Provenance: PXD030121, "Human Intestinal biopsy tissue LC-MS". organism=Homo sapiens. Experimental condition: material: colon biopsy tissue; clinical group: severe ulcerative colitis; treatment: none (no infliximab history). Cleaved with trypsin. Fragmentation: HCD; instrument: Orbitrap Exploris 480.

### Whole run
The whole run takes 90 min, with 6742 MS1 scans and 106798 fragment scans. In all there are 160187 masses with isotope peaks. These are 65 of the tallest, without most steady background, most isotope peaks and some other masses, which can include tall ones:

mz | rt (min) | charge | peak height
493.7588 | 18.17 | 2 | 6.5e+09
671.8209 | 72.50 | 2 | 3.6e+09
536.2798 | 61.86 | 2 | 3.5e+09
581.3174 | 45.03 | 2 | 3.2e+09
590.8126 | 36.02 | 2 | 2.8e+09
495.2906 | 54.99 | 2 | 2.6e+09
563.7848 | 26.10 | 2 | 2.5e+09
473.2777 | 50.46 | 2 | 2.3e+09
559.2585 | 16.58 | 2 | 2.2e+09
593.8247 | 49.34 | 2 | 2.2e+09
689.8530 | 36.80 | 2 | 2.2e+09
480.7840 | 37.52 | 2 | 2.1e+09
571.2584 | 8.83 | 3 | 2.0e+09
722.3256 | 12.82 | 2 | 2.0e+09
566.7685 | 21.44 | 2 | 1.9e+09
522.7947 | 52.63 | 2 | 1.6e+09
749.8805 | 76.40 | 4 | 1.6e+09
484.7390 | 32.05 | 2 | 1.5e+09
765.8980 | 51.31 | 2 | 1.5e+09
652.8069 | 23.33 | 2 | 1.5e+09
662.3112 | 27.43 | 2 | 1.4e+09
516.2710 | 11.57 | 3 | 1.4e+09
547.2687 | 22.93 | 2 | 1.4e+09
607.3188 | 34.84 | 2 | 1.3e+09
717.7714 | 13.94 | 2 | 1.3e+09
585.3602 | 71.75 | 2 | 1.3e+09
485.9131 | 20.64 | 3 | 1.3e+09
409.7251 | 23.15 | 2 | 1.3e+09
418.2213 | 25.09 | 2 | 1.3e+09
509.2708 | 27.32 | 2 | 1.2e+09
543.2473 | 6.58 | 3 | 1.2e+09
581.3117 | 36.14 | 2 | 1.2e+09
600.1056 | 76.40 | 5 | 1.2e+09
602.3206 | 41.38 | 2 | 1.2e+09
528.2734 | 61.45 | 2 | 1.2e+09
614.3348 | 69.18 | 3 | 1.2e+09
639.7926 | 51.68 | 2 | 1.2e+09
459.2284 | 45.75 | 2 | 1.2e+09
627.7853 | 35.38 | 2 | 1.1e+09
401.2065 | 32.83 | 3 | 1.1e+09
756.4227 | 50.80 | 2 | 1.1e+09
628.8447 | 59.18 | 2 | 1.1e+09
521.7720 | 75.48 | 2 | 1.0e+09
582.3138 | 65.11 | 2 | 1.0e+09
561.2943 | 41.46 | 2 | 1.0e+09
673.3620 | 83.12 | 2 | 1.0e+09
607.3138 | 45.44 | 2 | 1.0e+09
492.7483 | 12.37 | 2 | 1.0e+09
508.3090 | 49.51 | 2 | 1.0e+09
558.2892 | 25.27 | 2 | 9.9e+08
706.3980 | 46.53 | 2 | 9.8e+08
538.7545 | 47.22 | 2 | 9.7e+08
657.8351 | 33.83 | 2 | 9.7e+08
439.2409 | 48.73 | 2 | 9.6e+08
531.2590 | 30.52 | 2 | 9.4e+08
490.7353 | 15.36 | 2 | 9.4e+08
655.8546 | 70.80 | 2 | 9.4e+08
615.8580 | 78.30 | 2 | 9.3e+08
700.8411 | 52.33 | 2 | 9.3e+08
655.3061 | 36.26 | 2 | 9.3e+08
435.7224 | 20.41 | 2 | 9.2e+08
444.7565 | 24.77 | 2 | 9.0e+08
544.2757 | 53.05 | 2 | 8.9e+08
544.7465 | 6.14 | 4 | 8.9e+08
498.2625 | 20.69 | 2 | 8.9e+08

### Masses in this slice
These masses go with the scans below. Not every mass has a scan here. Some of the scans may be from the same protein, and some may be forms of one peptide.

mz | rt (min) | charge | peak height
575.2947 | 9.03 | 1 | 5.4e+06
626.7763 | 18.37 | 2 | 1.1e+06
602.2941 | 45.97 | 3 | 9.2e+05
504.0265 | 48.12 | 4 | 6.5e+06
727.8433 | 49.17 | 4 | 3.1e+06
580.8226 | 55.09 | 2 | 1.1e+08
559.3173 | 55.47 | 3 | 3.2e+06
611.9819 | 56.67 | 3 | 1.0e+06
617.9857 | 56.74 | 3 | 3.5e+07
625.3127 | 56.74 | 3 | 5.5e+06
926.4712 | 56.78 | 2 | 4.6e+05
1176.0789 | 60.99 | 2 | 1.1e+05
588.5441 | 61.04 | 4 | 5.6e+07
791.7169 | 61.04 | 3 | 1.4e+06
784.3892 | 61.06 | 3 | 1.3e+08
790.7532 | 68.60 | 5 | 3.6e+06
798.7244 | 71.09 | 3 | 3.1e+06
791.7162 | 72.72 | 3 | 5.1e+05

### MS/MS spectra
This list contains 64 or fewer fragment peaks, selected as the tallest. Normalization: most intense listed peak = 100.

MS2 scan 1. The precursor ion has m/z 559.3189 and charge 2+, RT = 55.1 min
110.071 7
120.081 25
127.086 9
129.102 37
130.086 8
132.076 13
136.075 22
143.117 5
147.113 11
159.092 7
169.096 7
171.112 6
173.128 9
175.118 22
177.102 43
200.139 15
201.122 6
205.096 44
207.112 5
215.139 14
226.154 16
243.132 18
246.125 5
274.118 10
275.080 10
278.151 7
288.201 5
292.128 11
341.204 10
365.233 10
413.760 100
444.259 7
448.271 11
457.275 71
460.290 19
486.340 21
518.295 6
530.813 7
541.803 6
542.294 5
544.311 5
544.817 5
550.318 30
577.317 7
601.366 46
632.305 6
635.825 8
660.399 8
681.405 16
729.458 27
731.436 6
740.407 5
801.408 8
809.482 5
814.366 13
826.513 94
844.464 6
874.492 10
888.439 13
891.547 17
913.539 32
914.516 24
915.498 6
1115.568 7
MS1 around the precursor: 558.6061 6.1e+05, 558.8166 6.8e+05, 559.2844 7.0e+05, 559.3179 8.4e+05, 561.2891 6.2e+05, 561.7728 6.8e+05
What each peak is:
| m/z | ion |
|---|---|
| 413.760 | y7^2 |
| 826.513 | y7 |
| 457.275 | y8^2 |
| 601.366 | y5 |
| 205.096 | b2 |
| 177.102 | a2 |
| 913.539 | y8 |
| 550.318 | prec-H2O^2 |
| 729.458 | y6 |
| 120.081 | Imm-F |
| 175.118 | y1 |
| 486.340 | y4 |
| 226.154 | int(PK) |
| 292.128 | b3 |
| 448.271 | y8-H2O^2 |
| 365.233 | y6^2 |
| 274.118 | b3-H2O |
| 530.813 | y9^2 |
| 844.464 | b8 |
| 632.305 | b6 |
| 809.482 | y7-NH3 |
Possible identities:
1) GFSPKDVLVR (high)
Protein: Immunoglobulin alpha-2 heavy chain (P0DOX2) (or a close relative)

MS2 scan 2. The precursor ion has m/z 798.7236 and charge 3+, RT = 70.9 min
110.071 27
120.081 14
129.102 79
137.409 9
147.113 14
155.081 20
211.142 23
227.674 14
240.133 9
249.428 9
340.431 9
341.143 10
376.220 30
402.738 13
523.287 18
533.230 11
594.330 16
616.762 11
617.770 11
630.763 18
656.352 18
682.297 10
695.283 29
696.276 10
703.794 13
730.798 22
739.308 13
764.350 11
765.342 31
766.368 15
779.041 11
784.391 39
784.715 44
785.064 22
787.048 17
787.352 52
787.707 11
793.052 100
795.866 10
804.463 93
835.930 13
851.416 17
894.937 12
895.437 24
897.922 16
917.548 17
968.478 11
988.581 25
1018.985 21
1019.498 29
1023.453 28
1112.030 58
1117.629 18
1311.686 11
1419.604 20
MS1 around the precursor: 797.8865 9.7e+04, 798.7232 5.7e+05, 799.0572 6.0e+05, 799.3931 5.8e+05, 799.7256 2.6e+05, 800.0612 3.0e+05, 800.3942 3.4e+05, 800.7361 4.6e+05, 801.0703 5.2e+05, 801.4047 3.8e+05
What each peak is:
| m/z | ion |
|---|---|
| 793.052 | prec-NH3^3 |
| 804.463 | y7 |
| 129.102 | y1-H2O |
| 1112.030 | y20^2 |
| 787.352 | b14-NH3^2 |
| 376.220 | y3 |
| 695.283 | b12-NH3^2 |
| 110.071 | Imm-H |
| 988.581 | y9 |
| 895.437 | y16^2 iso1 |
| 211.142 | int(LP) |
| 730.798 | b13-NH3^2 |
| 1018.985 | y18^2 |
| 523.287 | y4 |
| 1117.629 | y10 |
| 656.352 | y12^2 |
| 630.763 | b11-NH3^2 |
| 917.548 | y8 |
| 851.416 | y15^2 |
| 594.330 | y5 |
| 147.113 | y1 |
| 120.081 | Imm-F |
| 402.738 | y7^2 |
| 703.794 | b12^2 |
| 739.308 | b13^2 |
| 894.937 | y16^2 |
| 968.478 | y17^2 |
| 533.230 | b9-H2O^2 |
| 1311.686 | y12 |
| 341.143 | b3-NH3 |
| 795.866 | b14^2 |
Possible identities:
1) K[+43.0058]GETFSC[+57.0215]MVGHEALPLAFTQK (low)
2) [+43.0058]-KGETFSC[+57.0215]MVGHEALPLAFTQK (very low)
Too few site-determining ions to place the modification firmly.
Protein: Immunoglobulin alpha-2 heavy chain (P0DOX2) (or a close relative)

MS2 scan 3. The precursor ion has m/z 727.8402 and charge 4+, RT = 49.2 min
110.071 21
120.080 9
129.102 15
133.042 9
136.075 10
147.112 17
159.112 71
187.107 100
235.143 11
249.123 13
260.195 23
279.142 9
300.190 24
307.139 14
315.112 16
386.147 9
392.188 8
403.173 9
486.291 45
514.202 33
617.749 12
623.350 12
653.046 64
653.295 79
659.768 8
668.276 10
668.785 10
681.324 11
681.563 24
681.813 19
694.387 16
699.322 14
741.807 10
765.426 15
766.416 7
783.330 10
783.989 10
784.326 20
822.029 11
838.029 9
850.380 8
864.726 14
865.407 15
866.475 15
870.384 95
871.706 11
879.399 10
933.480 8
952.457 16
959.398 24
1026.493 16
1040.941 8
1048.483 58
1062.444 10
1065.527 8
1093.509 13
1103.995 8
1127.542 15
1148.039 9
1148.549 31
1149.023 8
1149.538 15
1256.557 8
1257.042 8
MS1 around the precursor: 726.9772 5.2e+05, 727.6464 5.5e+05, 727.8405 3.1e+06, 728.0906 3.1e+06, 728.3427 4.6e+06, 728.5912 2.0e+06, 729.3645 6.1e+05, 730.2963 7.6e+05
What each peak is:
| m/z | ion |
|---|---|
| 187.107 | b2 |
| 870.384 | y23^3 |
| 653.295 | y23^4 iso1 |
| 159.112 | a2 |
| 653.046 | y23^4 |
| 1048.483 | y18^2 |
| 486.291 | y4 |
| 514.202 | int(PGC[+57.0215]AQ) |
| 300.190 | b3 |
| 260.195 | y2 |
| 110.071 | Imm-H |
| 147.112 | y1 |
| 694.387 | y6 |
| 315.112 | int(PGC[+57.0215]) |
| 1026.493 | y9 |
| 866.475 | y8 |
| 1127.542 | y10 |
| 765.426 | y7 |
| 129.102 | y1-H2O |
| 699.322 | y18^3 |
| 249.123 | int(TF) |
| 623.350 | y5 |
| 133.042 | Imm-C(cam) |
| 386.147 | int(PGC[+57.0215]A) |
| 1148.039 | y20^2 |
| 120.080 | Imm-F |
| 838.029 | y22^3 |
| 1103.995 | y19-NH3^2 |
| 1256.557 | y22^2 |
Possible identities:
1) SVLPGC[+57.0215]AQPWNHGETFTC[+57.0215]TAAHPELK (high)
Protein: Immunoglobulin alpha-2 heavy chain (P0DOX2) (or a close relative)

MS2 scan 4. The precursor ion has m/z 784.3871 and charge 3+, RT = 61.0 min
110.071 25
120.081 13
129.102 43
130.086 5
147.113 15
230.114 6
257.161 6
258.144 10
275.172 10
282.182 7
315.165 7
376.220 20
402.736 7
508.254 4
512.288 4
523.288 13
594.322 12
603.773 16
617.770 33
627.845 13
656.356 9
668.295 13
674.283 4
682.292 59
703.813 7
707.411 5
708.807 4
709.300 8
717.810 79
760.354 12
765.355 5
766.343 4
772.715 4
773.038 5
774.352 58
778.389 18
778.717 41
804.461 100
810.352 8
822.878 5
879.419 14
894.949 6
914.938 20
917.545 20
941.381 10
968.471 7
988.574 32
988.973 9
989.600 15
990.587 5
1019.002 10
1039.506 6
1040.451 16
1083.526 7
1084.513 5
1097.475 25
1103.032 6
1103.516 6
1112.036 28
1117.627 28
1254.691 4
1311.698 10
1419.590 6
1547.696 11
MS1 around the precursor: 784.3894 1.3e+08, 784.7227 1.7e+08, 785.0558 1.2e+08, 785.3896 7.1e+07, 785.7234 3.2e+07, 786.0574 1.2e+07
What each peak is:
| m/z | ion |
|---|---|
| 804.461 | y7 |
| 717.810 | b13^2 |
| 682.292 | b12^2 |
| 774.352 | b14^2 |
| 129.102 | y1-H2O |
| 778.717 | prec-NH3^3 |
| 617.770 | b11^2 |
| 988.574 | y9 |
| 1117.627 | y10 |
| 1112.036 | y20^2 |
| 110.071 | Imm-H |
| 1097.475 | b10 |
| 914.938 | b17^2 |
| 376.220 | y3 |
| 917.545 | y8 |
| 778.389 | prec-H2O^3 |
| 1040.451 | b9 |
| 147.113 | y1 |
| 879.419 | b16^2 |
| 627.845 | y11^2 |
| 120.081 | Imm-F |
| 523.288 | y4 |
| 594.322 | y5 |
| 1547.696 | b14 |
| 941.381 | b8 |
| 1311.698 | y12 |
| 275.172 | y2 |
| 1019.002 | y18^2 |
| 258.144 | y2-NH3 |
| 656.356 | y12^2 |
| 810.352 | b7 |
| 709.300 | b13-NH3^2 |
| 315.165 | b3 |
| 402.736 | y7^2 |
| 1083.526 | y19^2 |
| 968.471 | y17^2 |
| 282.182 | int(ALP) |
| 894.949 | y16^2 |
| 257.161 | y2-H2O |
| 1103.516 | y20-NH3^2 |
| 230.114 | int(TQ) |
| 1103.032 | b20^2 |
| 130.086 | y1-NH3 |
| 822.878 | b15^2 |
| 765.355 | b14-H2O^2 |
| 707.411 | y6 |
| 708.807 | b13-H2O^2 |
| 1254.691 | y11 |
Possible identities:
1) KGETFSC[+57.0215]MVGHEALPLAFTQK (high)
Protein: Immunoglobulin alpha-2 heavy chain (P0DOX2) (or a close relative)

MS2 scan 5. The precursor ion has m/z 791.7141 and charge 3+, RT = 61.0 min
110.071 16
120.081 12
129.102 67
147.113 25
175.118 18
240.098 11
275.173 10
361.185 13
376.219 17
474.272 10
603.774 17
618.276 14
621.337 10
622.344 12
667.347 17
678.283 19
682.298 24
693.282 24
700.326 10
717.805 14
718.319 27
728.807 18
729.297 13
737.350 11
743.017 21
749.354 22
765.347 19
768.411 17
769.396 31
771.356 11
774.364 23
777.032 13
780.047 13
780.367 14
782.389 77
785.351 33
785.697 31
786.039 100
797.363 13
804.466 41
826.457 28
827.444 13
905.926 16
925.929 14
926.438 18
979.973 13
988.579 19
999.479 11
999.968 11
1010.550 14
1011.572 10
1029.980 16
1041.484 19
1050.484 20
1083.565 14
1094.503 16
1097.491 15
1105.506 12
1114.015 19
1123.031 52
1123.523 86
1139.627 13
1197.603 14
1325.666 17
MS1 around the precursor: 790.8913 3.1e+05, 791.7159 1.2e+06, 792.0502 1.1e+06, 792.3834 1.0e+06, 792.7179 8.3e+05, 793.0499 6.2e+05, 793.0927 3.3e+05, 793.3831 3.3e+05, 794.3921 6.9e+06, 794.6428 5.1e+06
Relative to scan 4, the neutral mass is about 21.98 Da heavier. Recurring here: that scan's b10, y1, y2, y3, y7 and y9. Moved by the same mass, divided by the ion's charge: that scan's b12^2 to 693.282, b13^2 to 728.807, b14^2 to 785.351, b17^2 to 925.929, b20^2 to 1114.015.
What each peak is:
| m/z | ion |
|---|---|
| 786.039 | prec-NH3^3 |
| 1123.523 | y20^2 iso1 |
| 782.389 | y14^2 |
| 129.102 | y1-H2O |
| 1123.031 | y20^2 |
| 804.466 | y7 |
| 785.351 | b14^2 |
| 147.113 | y1 |
| 693.282 | b12^2 |
| 1041.484 | b19-NH3^2 |
| 1114.015 | b20^2 |
| 988.579 | y9 |
| 926.438 | b17^2 iso1 |
| 728.807 | b13^2 |
| 667.347 | y12^2 |
| 376.219 | y3 |
| 905.926 | y16^2 |
| 1094.503 | y19^2 |
| 1029.980 | y18^2 |
| 110.071 | Imm-H |
| 1097.491 | b10 |
| 925.929 | b17^2 |
| 1139.627 | y10 |
| 1105.506 | b20-NH3^2 |
| 120.081 | Imm-F |
| 999.479 | b18^2 |
| 275.173 | y2 |
Possible identities:
1) KGETFSC[+57.0215]MVGHEALPLAFTQK and a sodium ion in place of a proton (+21.982 Da), position not fixed by the fragments (fairly high)
Protein: Immunoglobulin alpha-2 heavy chain (P0DOX2) (or a close relative)

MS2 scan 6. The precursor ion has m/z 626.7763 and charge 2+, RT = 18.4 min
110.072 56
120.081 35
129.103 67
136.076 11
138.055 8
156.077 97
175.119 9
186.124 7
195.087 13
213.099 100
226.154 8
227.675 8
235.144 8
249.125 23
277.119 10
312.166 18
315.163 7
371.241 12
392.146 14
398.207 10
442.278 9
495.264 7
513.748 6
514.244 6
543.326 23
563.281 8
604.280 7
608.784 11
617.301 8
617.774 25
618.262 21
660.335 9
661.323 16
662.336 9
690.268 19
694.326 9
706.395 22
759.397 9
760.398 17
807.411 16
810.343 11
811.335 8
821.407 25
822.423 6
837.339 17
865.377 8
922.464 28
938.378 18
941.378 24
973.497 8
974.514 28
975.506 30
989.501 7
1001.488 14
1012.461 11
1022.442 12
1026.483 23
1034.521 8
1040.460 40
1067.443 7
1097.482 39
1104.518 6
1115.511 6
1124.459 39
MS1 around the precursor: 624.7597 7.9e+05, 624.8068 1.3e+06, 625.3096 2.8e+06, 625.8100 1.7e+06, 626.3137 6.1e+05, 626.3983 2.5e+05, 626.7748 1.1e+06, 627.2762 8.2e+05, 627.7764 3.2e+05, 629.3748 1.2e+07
Relative to scan 4, this peptide measures about 1098.60 Da lighter. Shared peaks include that scan's b3, b7, b8, b9 and b10. Shifted by that mass: scan 4's y12 to 213.099 (y2 here).
What each peak is:
| m/z | ion |
|---|---|
| 213.099 | y2 |
| 156.077 | y1 |
| 110.072 | Imm-H |
| 1040.460 | b9 |
| 1097.482 | b10 |
| 1124.459 | y10 |
| 120.081 | Imm-F |
| 617.774 | prec-H2O^2 |
| 941.378 | b8 |
| 249.125 | int(TF) |
| 618.262 | prec-NH3^2 |
| 690.268 | y6 |
| 938.378 | y8 |
| 312.166 | y3 |
| 837.339 | y7 |
| 195.087 | y2-H2O |
| 1022.442 | b9-H2O |
| 1012.461 | a9 |
| 810.343 | b7 |
| 398.207 | b4-H2O |
| 563.281 | b5 |
| 1067.443 | y9 |
| 315.163 | b3 |
| 186.124 | b2 |
Possible identities:
1) KGETFSC[+57.0215]MVGH (high)
Protein: Immunoglobulin alpha-2 heavy chain (P0DOX2) (or a close relative)

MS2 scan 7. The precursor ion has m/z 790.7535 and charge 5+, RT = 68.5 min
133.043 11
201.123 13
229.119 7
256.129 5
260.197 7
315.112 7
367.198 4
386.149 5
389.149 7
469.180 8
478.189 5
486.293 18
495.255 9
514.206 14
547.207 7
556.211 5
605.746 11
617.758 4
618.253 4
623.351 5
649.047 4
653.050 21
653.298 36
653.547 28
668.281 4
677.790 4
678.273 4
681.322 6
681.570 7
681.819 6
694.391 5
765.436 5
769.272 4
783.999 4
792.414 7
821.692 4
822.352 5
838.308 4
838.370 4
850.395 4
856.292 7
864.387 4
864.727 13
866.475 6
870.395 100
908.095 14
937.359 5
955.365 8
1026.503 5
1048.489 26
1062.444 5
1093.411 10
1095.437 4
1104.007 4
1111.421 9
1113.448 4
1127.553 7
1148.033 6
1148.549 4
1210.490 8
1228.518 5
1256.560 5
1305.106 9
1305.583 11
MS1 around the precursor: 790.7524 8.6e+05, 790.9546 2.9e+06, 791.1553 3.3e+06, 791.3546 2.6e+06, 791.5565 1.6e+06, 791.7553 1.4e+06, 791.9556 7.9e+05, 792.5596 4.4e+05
Against scan 3, this peptide measures about 1041.40 Da heavier. Shared peaks include scan 3's y6, y8, y9, y10, y18^2, y20^2, y22^2 and y23^3.
What each peak is:
| m/z | ion |
|---|---|
| 870.395 | y23^3 |
| 1048.489 | y18^2 |
| 486.293 | y4 |
| 514.206 | int(PGC[+57.0215]AQ) |
| 908.095 | y24^3 |
| 201.123 | a2 |
| 133.043 | Imm-C(cam) |
| 1111.421 | b10-H2O |
| 1210.490 | b11-H2O |
| 955.365 | b8 |
| 229.119 | b2 |
| 1127.553 | y10 |
| 389.149 | b3 |
| 260.197 | y2 |
| 856.292 | b7 |
| 315.112 | int(PGC[+57.0215]) |
| 866.475 | y8 |
| 1148.033 | y20^2 |
| 694.391 | y6 |
| 1026.503 | y9 |
| 623.351 | y5 |
| 1256.560 | y22^2 |
| 386.149 | int(PGC[+57.0215]A) |
| 937.359 | b8-H2O |
| 1104.007 | y19-NH3^2 |
| 769.272 | b6 |
Possible identities:
1) DLC[+57.0215]GC[+57.0215]YSVSSVLPGC[+57.0215]AQPWNHGETFTC[+57.0215]TAAHPELK (high)
Protein: Immunoglobulin alpha-2 heavy chain (P0DOX2) (or a close relative)

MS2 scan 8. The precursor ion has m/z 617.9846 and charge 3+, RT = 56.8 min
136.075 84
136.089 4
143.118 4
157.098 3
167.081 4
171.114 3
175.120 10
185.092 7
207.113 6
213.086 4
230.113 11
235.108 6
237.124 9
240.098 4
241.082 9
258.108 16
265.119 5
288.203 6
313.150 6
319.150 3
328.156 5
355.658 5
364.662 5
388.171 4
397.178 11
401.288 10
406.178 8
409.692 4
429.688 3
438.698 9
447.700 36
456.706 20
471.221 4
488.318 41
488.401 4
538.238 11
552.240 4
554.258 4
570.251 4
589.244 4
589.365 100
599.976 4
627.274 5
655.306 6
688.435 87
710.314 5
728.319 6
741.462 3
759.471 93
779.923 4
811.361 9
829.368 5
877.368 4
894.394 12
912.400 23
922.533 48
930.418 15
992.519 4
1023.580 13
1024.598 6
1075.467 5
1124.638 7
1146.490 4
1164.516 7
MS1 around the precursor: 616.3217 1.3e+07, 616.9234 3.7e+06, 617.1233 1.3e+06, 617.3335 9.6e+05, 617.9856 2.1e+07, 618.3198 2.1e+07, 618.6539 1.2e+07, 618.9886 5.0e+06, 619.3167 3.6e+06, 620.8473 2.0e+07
What each peak is:
| m/z | ion |
|---|---|
| 589.365 | y5 |
| 759.471 | y7 |
| 688.435 | y6 |
| 136.075 | Imm-Y |
| 922.533 | y8 |
| 488.318 | y4 |
| 912.400 | b9-H2O |
| 258.108 | b2 |
| 930.418 | b9 |
| 1023.580 | y9 |
| 230.113 | a2 |
| 401.288 | y3 |
| 175.120 | y1 |
| 241.082 | b2-NH3 |
| 237.124 | int(TY-CO) |
| 811.361 | b8-H2O |
| 1164.516 | b11 |
| 185.092 | int(PS) |
| 1124.638 | y10 |
| 235.108 | int(YA) |
| 313.150 | int(PSQ) |
| 728.319 | b7 |
| 288.203 | y2 |
| 207.113 | int(YA-CO) |
| 829.368 | b8 |
| 710.314 | b7-H2O |
| 1075.467 | b10-H2O |
| 627.274 | b6 |
| 265.119 | int(TY) |
| 167.081 | int(PS-H2O) |
| 471.221 | int(PSQGT) |
| 552.240 | b5-H2O |
| 143.118 | int(AV-CO) |
| 1146.490 | b11-H2O |
| 570.251 | b5 |
| 240.098 | b2-H2O |
| 741.462 | y7-H2O |
| 171.114 | int(AV) |
| 157.098 | int(PS-CO) |
Possible identities:
1) QEPSQGTTTYAVTSILR (high)
Protein: Immunoglobulin alpha-2 heavy chain (P0DOX2) (or a close relative)

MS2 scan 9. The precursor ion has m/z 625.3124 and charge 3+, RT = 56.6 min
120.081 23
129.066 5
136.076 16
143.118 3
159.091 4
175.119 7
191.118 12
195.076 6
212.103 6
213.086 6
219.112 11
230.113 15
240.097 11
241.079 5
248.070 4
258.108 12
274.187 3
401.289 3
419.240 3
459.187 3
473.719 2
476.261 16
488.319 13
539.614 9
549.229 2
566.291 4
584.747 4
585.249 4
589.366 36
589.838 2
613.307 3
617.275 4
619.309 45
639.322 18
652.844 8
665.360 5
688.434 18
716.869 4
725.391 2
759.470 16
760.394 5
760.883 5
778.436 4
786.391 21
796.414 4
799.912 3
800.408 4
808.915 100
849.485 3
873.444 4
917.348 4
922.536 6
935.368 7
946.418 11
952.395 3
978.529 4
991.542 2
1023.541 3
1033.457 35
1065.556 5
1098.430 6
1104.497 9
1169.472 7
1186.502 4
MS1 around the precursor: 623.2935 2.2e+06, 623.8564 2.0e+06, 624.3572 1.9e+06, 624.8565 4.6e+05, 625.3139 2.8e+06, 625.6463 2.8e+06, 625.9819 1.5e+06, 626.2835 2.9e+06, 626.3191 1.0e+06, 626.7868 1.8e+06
What each peak is: none
Possible identities: unknown

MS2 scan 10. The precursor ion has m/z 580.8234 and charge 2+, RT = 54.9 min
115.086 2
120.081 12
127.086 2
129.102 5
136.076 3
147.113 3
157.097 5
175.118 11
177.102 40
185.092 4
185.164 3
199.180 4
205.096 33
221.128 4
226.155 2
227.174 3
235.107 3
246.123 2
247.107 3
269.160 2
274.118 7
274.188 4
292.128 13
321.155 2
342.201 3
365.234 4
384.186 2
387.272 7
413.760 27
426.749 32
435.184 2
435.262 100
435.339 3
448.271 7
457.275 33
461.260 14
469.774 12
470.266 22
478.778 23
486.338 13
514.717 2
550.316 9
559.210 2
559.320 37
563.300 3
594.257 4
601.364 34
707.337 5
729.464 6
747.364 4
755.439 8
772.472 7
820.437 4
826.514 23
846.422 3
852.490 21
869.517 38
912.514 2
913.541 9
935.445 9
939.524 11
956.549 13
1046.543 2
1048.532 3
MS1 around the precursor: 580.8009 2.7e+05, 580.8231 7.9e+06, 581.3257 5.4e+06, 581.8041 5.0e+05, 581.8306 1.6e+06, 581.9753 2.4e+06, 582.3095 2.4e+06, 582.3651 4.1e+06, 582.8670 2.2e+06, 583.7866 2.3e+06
Relative to scan 1, the neutral mass is about 43.01 Da heavier. Recurring here: scan 1's b2, b3, y1, y4 and y5. Shifted by that mass, divided by the ion's charge: scan 1's y6 to 772.472, y7 to 869.517, y7^2 to 435.262, y8 to 956.549, y8^2 to 478.778.
What each peak is:
| m/z | ion |
|---|---|
| 435.262 | y7^2 |
| 177.102 | a2 |
| 869.517 | y7 |
| 601.364 | y5 |
| 205.096 | b2 |
| 426.749 | y7-NH3^2 |
| 478.778 | y8^2 |
| 470.266 | y8-NH3^2 |
| 852.490 | y7-NH3 |
| 292.128 | b3 |
| 486.338 | y4 |
| 956.549 | y8 |
| 469.774 | y8-H2O^2 |
| 120.081 | Imm-F |
| 939.524 | y8-NH3 |
| 175.118 | y1 |
| 755.439 | y6-NH3 |
| 387.272 | y3 |
| 274.118 | b3-H2O |
| 772.472 | y6 |
| 157.097 | int(SP-CO) |
| 274.188 | y2 |
| 185.092 | int(SP) |
| 235.107 | int(FS) |
| 384.186 | int(PK[+43.0058]D) |
| 269.160 | int(PK[+43.0058]) |
Possible identities:
1) GFSPK[+43.0058]DVLVR (fairly high)
Protein: Immunoglobulin alpha-2 heavy chain (P0DOX2) (or a close relative)

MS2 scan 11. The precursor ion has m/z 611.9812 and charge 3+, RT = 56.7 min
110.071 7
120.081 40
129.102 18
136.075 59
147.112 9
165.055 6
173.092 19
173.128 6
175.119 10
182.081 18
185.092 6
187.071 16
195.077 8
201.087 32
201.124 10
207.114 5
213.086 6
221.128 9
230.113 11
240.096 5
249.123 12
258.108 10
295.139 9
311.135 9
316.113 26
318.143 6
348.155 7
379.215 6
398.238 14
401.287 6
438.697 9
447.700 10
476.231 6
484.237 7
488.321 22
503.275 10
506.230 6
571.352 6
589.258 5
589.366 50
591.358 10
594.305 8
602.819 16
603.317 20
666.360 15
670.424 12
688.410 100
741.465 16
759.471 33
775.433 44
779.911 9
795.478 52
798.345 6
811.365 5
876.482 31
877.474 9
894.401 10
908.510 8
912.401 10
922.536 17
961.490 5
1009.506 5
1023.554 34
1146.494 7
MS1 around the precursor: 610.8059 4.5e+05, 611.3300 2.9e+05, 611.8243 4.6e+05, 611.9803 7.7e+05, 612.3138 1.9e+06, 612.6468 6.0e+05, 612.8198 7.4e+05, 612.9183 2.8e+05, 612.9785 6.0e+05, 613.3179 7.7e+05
What each peak is:
| m/z | ion |
|---|---|
| 136.075 | Imm-Y |
| 589.366 | y5 |
| 759.471 | y7 |
| 488.321 | y4 |
| 922.536 | y8 |
| 741.465 | y7-H2O |
| 670.424 | y6-H2O |
| 230.113 | a2 |
| 912.401 | b9 |
| 175.119 | y1 |
| 258.108 | b2 |
| 894.401 | b9-H2O |
| 779.911 | y15-H2O^2 |
| 348.155 | int(TT[-18.0106]Y) |
| 1146.494 | b11 |
| 401.287 | y3 |
| 571.352 | y5-H2O |
| 318.143 | int(T[-18.0106]YA) |
| 811.365 | b8-H2O |
| 240.096 | b2-H2O |
Possible identities:
1) QEPSQGTTT[-18.0106]YAVTSILR (very low)
2) QEPSQGTT[-18.0106]TYAVTSILR (very low)
3) QEPSQGT[-18.0106]TTYAVTSILR (very low)
4) QEPS[-18.0106]QGTTTYAVTSILR (very low)
Too few site-determining ions to place the modification firmly.
Protein: Immunoglobulin alpha-2 heavy chain (P0DOX2) (or a close relative)

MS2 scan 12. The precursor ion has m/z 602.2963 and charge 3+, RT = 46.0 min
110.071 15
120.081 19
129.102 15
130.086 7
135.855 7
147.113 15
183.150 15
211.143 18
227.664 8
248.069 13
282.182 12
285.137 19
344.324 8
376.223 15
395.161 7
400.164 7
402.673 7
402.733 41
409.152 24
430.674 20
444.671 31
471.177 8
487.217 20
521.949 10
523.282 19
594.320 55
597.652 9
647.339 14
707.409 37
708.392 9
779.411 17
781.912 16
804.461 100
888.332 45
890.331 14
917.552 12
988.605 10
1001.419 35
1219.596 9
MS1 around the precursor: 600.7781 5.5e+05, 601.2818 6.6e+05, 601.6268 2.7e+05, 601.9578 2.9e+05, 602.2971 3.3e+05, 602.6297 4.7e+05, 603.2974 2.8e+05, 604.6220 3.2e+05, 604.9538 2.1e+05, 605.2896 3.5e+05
Relative to scan 4, the neutral mass is about 546.27 Da lighter. Shared peaks include scan 4's y1, y3, y4, y5, y6, y7, y7^2 and y8. Moved by the same mass, divided by the ion's charge: that scan's b12^2 to 409.152 (b7^2 here), b13^2 to 444.671 (b8^2 here), b14 to 1001.419 (b9 here).
What each peak is:
| m/z | ion |
|---|---|
| 804.461 | y7 |
| 594.320 | y5 |
| 888.332 | b8 |
| 402.733 | y7^2 |
| 707.409 | y6 |
| 1001.419 | b9 |
| 444.671 | b8^2 |
| 409.152 | b7^2 |
| 120.081 | Imm-F |
| 523.282 | y4 |
| 211.143 | int(LP) |
| 779.411 | y14^2 |
| 129.102 | y1-H2O |
| 376.223 | y3 |
| 110.071 | Imm-H |
| 147.113 | y1 |
| 183.150 | int(LP-CO) |
| 248.069 | b2 |
| 282.182 | int(ALP) |
| 917.552 | y8 |
| 130.086 | y1-NH3 |
Possible identities:
1) SC[+57.0215]M[+15.9949]VGHEALPLAFTQK (fairly high)
2) SC[+57.0215]MVGH[+15.9949]EALPLAFTQK (very low)
Too few site-determining ions to place the modification firmly.
Protein: Immunoglobulin alpha-2 heavy chain (P0DOX2) (or a close relative)

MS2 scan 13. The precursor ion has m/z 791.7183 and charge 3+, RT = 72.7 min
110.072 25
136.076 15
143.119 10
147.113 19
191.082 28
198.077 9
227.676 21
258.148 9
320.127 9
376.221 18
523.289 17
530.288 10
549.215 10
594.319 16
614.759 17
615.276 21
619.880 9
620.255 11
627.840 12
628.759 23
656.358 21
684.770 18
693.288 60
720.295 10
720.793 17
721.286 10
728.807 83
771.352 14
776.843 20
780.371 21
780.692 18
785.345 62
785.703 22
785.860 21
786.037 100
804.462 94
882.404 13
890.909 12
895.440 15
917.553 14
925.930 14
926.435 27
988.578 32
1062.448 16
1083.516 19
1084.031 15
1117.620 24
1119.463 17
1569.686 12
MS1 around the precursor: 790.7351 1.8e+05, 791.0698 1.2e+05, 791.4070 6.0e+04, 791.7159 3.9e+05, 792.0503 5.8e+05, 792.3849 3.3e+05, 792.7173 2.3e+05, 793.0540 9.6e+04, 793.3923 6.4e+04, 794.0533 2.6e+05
The same precursor as scan 5, but 12 min later. A modification may sit on another residue here, which would move the fragments between the two sites. Shared peaks include that scan's b12^2, b13^2, b14^2, b17^2, y1, y3, y7 and y9.
What each peak is:
| m/z | ion |
|---|---|
| 786.037 | prec-NH3^3 |
| 804.462 | y7 |
| 728.807 | b13^2 |
| 785.345 | b14^2 |
| 693.288 | b12^2 |
| 988.578 | y9 |
| 926.435 | b17^2 iso1 |
| 110.072 | Imm-H |
| 1117.620 | y10 |
| 628.759 | b11^2 |
| 785.703 | prec-H2O^3 |
| 656.358 | y12^2 |
| 776.843 | b14-NH3^2 |
| 147.113 | y1 |
| 684.770 | b12-NH3^2 |
| 376.221 | y3 |
| 523.289 | y4 |
| 720.793 | b13-NH3^2 iso1 |
| 1119.463 | b10 |
| 594.319 | y5 |
| 1062.448 | b9 |
| 925.930 | b17^2 |
| 917.553 | y8 |
| 1569.686 | b14 |
| 627.840 | y11^2 |
| 620.255 | b11-NH3^2 |
| 720.295 | b13-NH3^2 |
| 320.127 | b3-NH3 |
| 258.148 | y2-NH3 |
Possible identities:
1) KGETFSC[+57.0215]MVGHEALPLAFTQK + a sodium ion in place of a proton (+21.982 Da) (site open) (fairly high)
Protein: Immunoglobulin alpha-2 heavy chain (P0DOX2) (or a close relative)

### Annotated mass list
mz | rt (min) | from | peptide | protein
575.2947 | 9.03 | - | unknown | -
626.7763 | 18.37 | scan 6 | KGETFSC[+57.0215]MVGH | Immunoglobulin alpha-2 heavy chain (P0DOX2) (or a close relative)
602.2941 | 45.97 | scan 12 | SC[+57.0215]M[+15.9949]VGHEALPLAFTQK (site uncertain) | Immunoglobulin alpha-2 heavy chain (P0DOX2) (or a close relative)
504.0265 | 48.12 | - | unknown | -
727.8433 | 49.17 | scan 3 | SVLPGC[+57.0215]AQPWNHGETFTC[+57.0215]TAAHPELK | Immunoglobulin alpha-2 heavy chain (P0DOX2) (or a close relative)
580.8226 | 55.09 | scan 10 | GFSPK[+43.0058]DVLVR | Immunoglobulin alpha-2 heavy chain (P0DOX2) (or a close relative)
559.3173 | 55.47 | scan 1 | GFSPKDVLVR | Immunoglobulin alpha-2 heavy chain (P0DOX2) (or a close relative)
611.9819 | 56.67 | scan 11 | QEPSQGTTT[-18.0106]YAVTSILR (site uncertain) | Immunoglobulin alpha-2 heavy chain (P0DOX2) (or a close relative)
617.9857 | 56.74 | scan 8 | QEPSQGTTTYAVTSILR | Immunoglobulin alpha-2 heavy chain (P0DOX2) (or a close relative)
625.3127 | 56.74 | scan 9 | unknown | -
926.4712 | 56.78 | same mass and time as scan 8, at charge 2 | QEPSQGTTTYAVTSILR | Immunoglobulin alpha-2 heavy chain (P0DOX2) (or a close relative)
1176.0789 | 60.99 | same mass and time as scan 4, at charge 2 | KGETFSC[+57.0215]MVGHEALPLAFTQK | Immunoglobulin alpha-2 heavy chain (P0DOX2) (or a close relative)
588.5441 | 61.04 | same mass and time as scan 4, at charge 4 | KGETFSC[+57.0215]MVGHEALPLAFTQK | Immunoglobulin alpha-2 heavy chain (P0DOX2) (or a close relative)
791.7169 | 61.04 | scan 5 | KGETFSC[+57.0215]MVGHEALPLAFTQK with a sodium ion in place of a proton (+21.982 Da) (unlocalised) | Immunoglobulin alpha-2 heavy chain (P0DOX2) (or a close relative)
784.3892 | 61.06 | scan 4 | KGETFSC[+57.0215]MVGHEALPLAFTQK | Immunoglobulin alpha-2 heavy chain (P0DOX2) (or a close relative)
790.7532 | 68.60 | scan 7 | DLC[+57.0215]GC[+57.0215]YSVSSVLPGC[+57.0215]AQPWNHGETFTC[+57.0215]TAAHPELK | Immunoglobulin alpha-2 heavy chain (P0DOX2) (or a close relative)
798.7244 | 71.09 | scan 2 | K[+43.0058]GETFSC[+57.0215]MVGHEALPLAFTQK (site uncertain) | Immunoglobulin alpha-2 heavy chain (P0DOX2) (or a close relative)
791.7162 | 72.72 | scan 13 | KGETFSC[+57.0215]MVGHEALPLAFTQK + a sodium ion in place of a proton (+21.982 Da) (site open) | Immunoglobulin alpha-2 heavy chain (P0DOX2) (or a close relative)

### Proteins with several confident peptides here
- Scans 1, 2, 3, 4, 5, 6, 7, 8, 10, 11, 12 and 13: 7 peptides of Immunoglobulin alpha-2 heavy chain (P0DOX2). These scans cover residues 280-314, 356-365, 385-401 and 409-429 of its 455 residues. Each could also come from a close relative.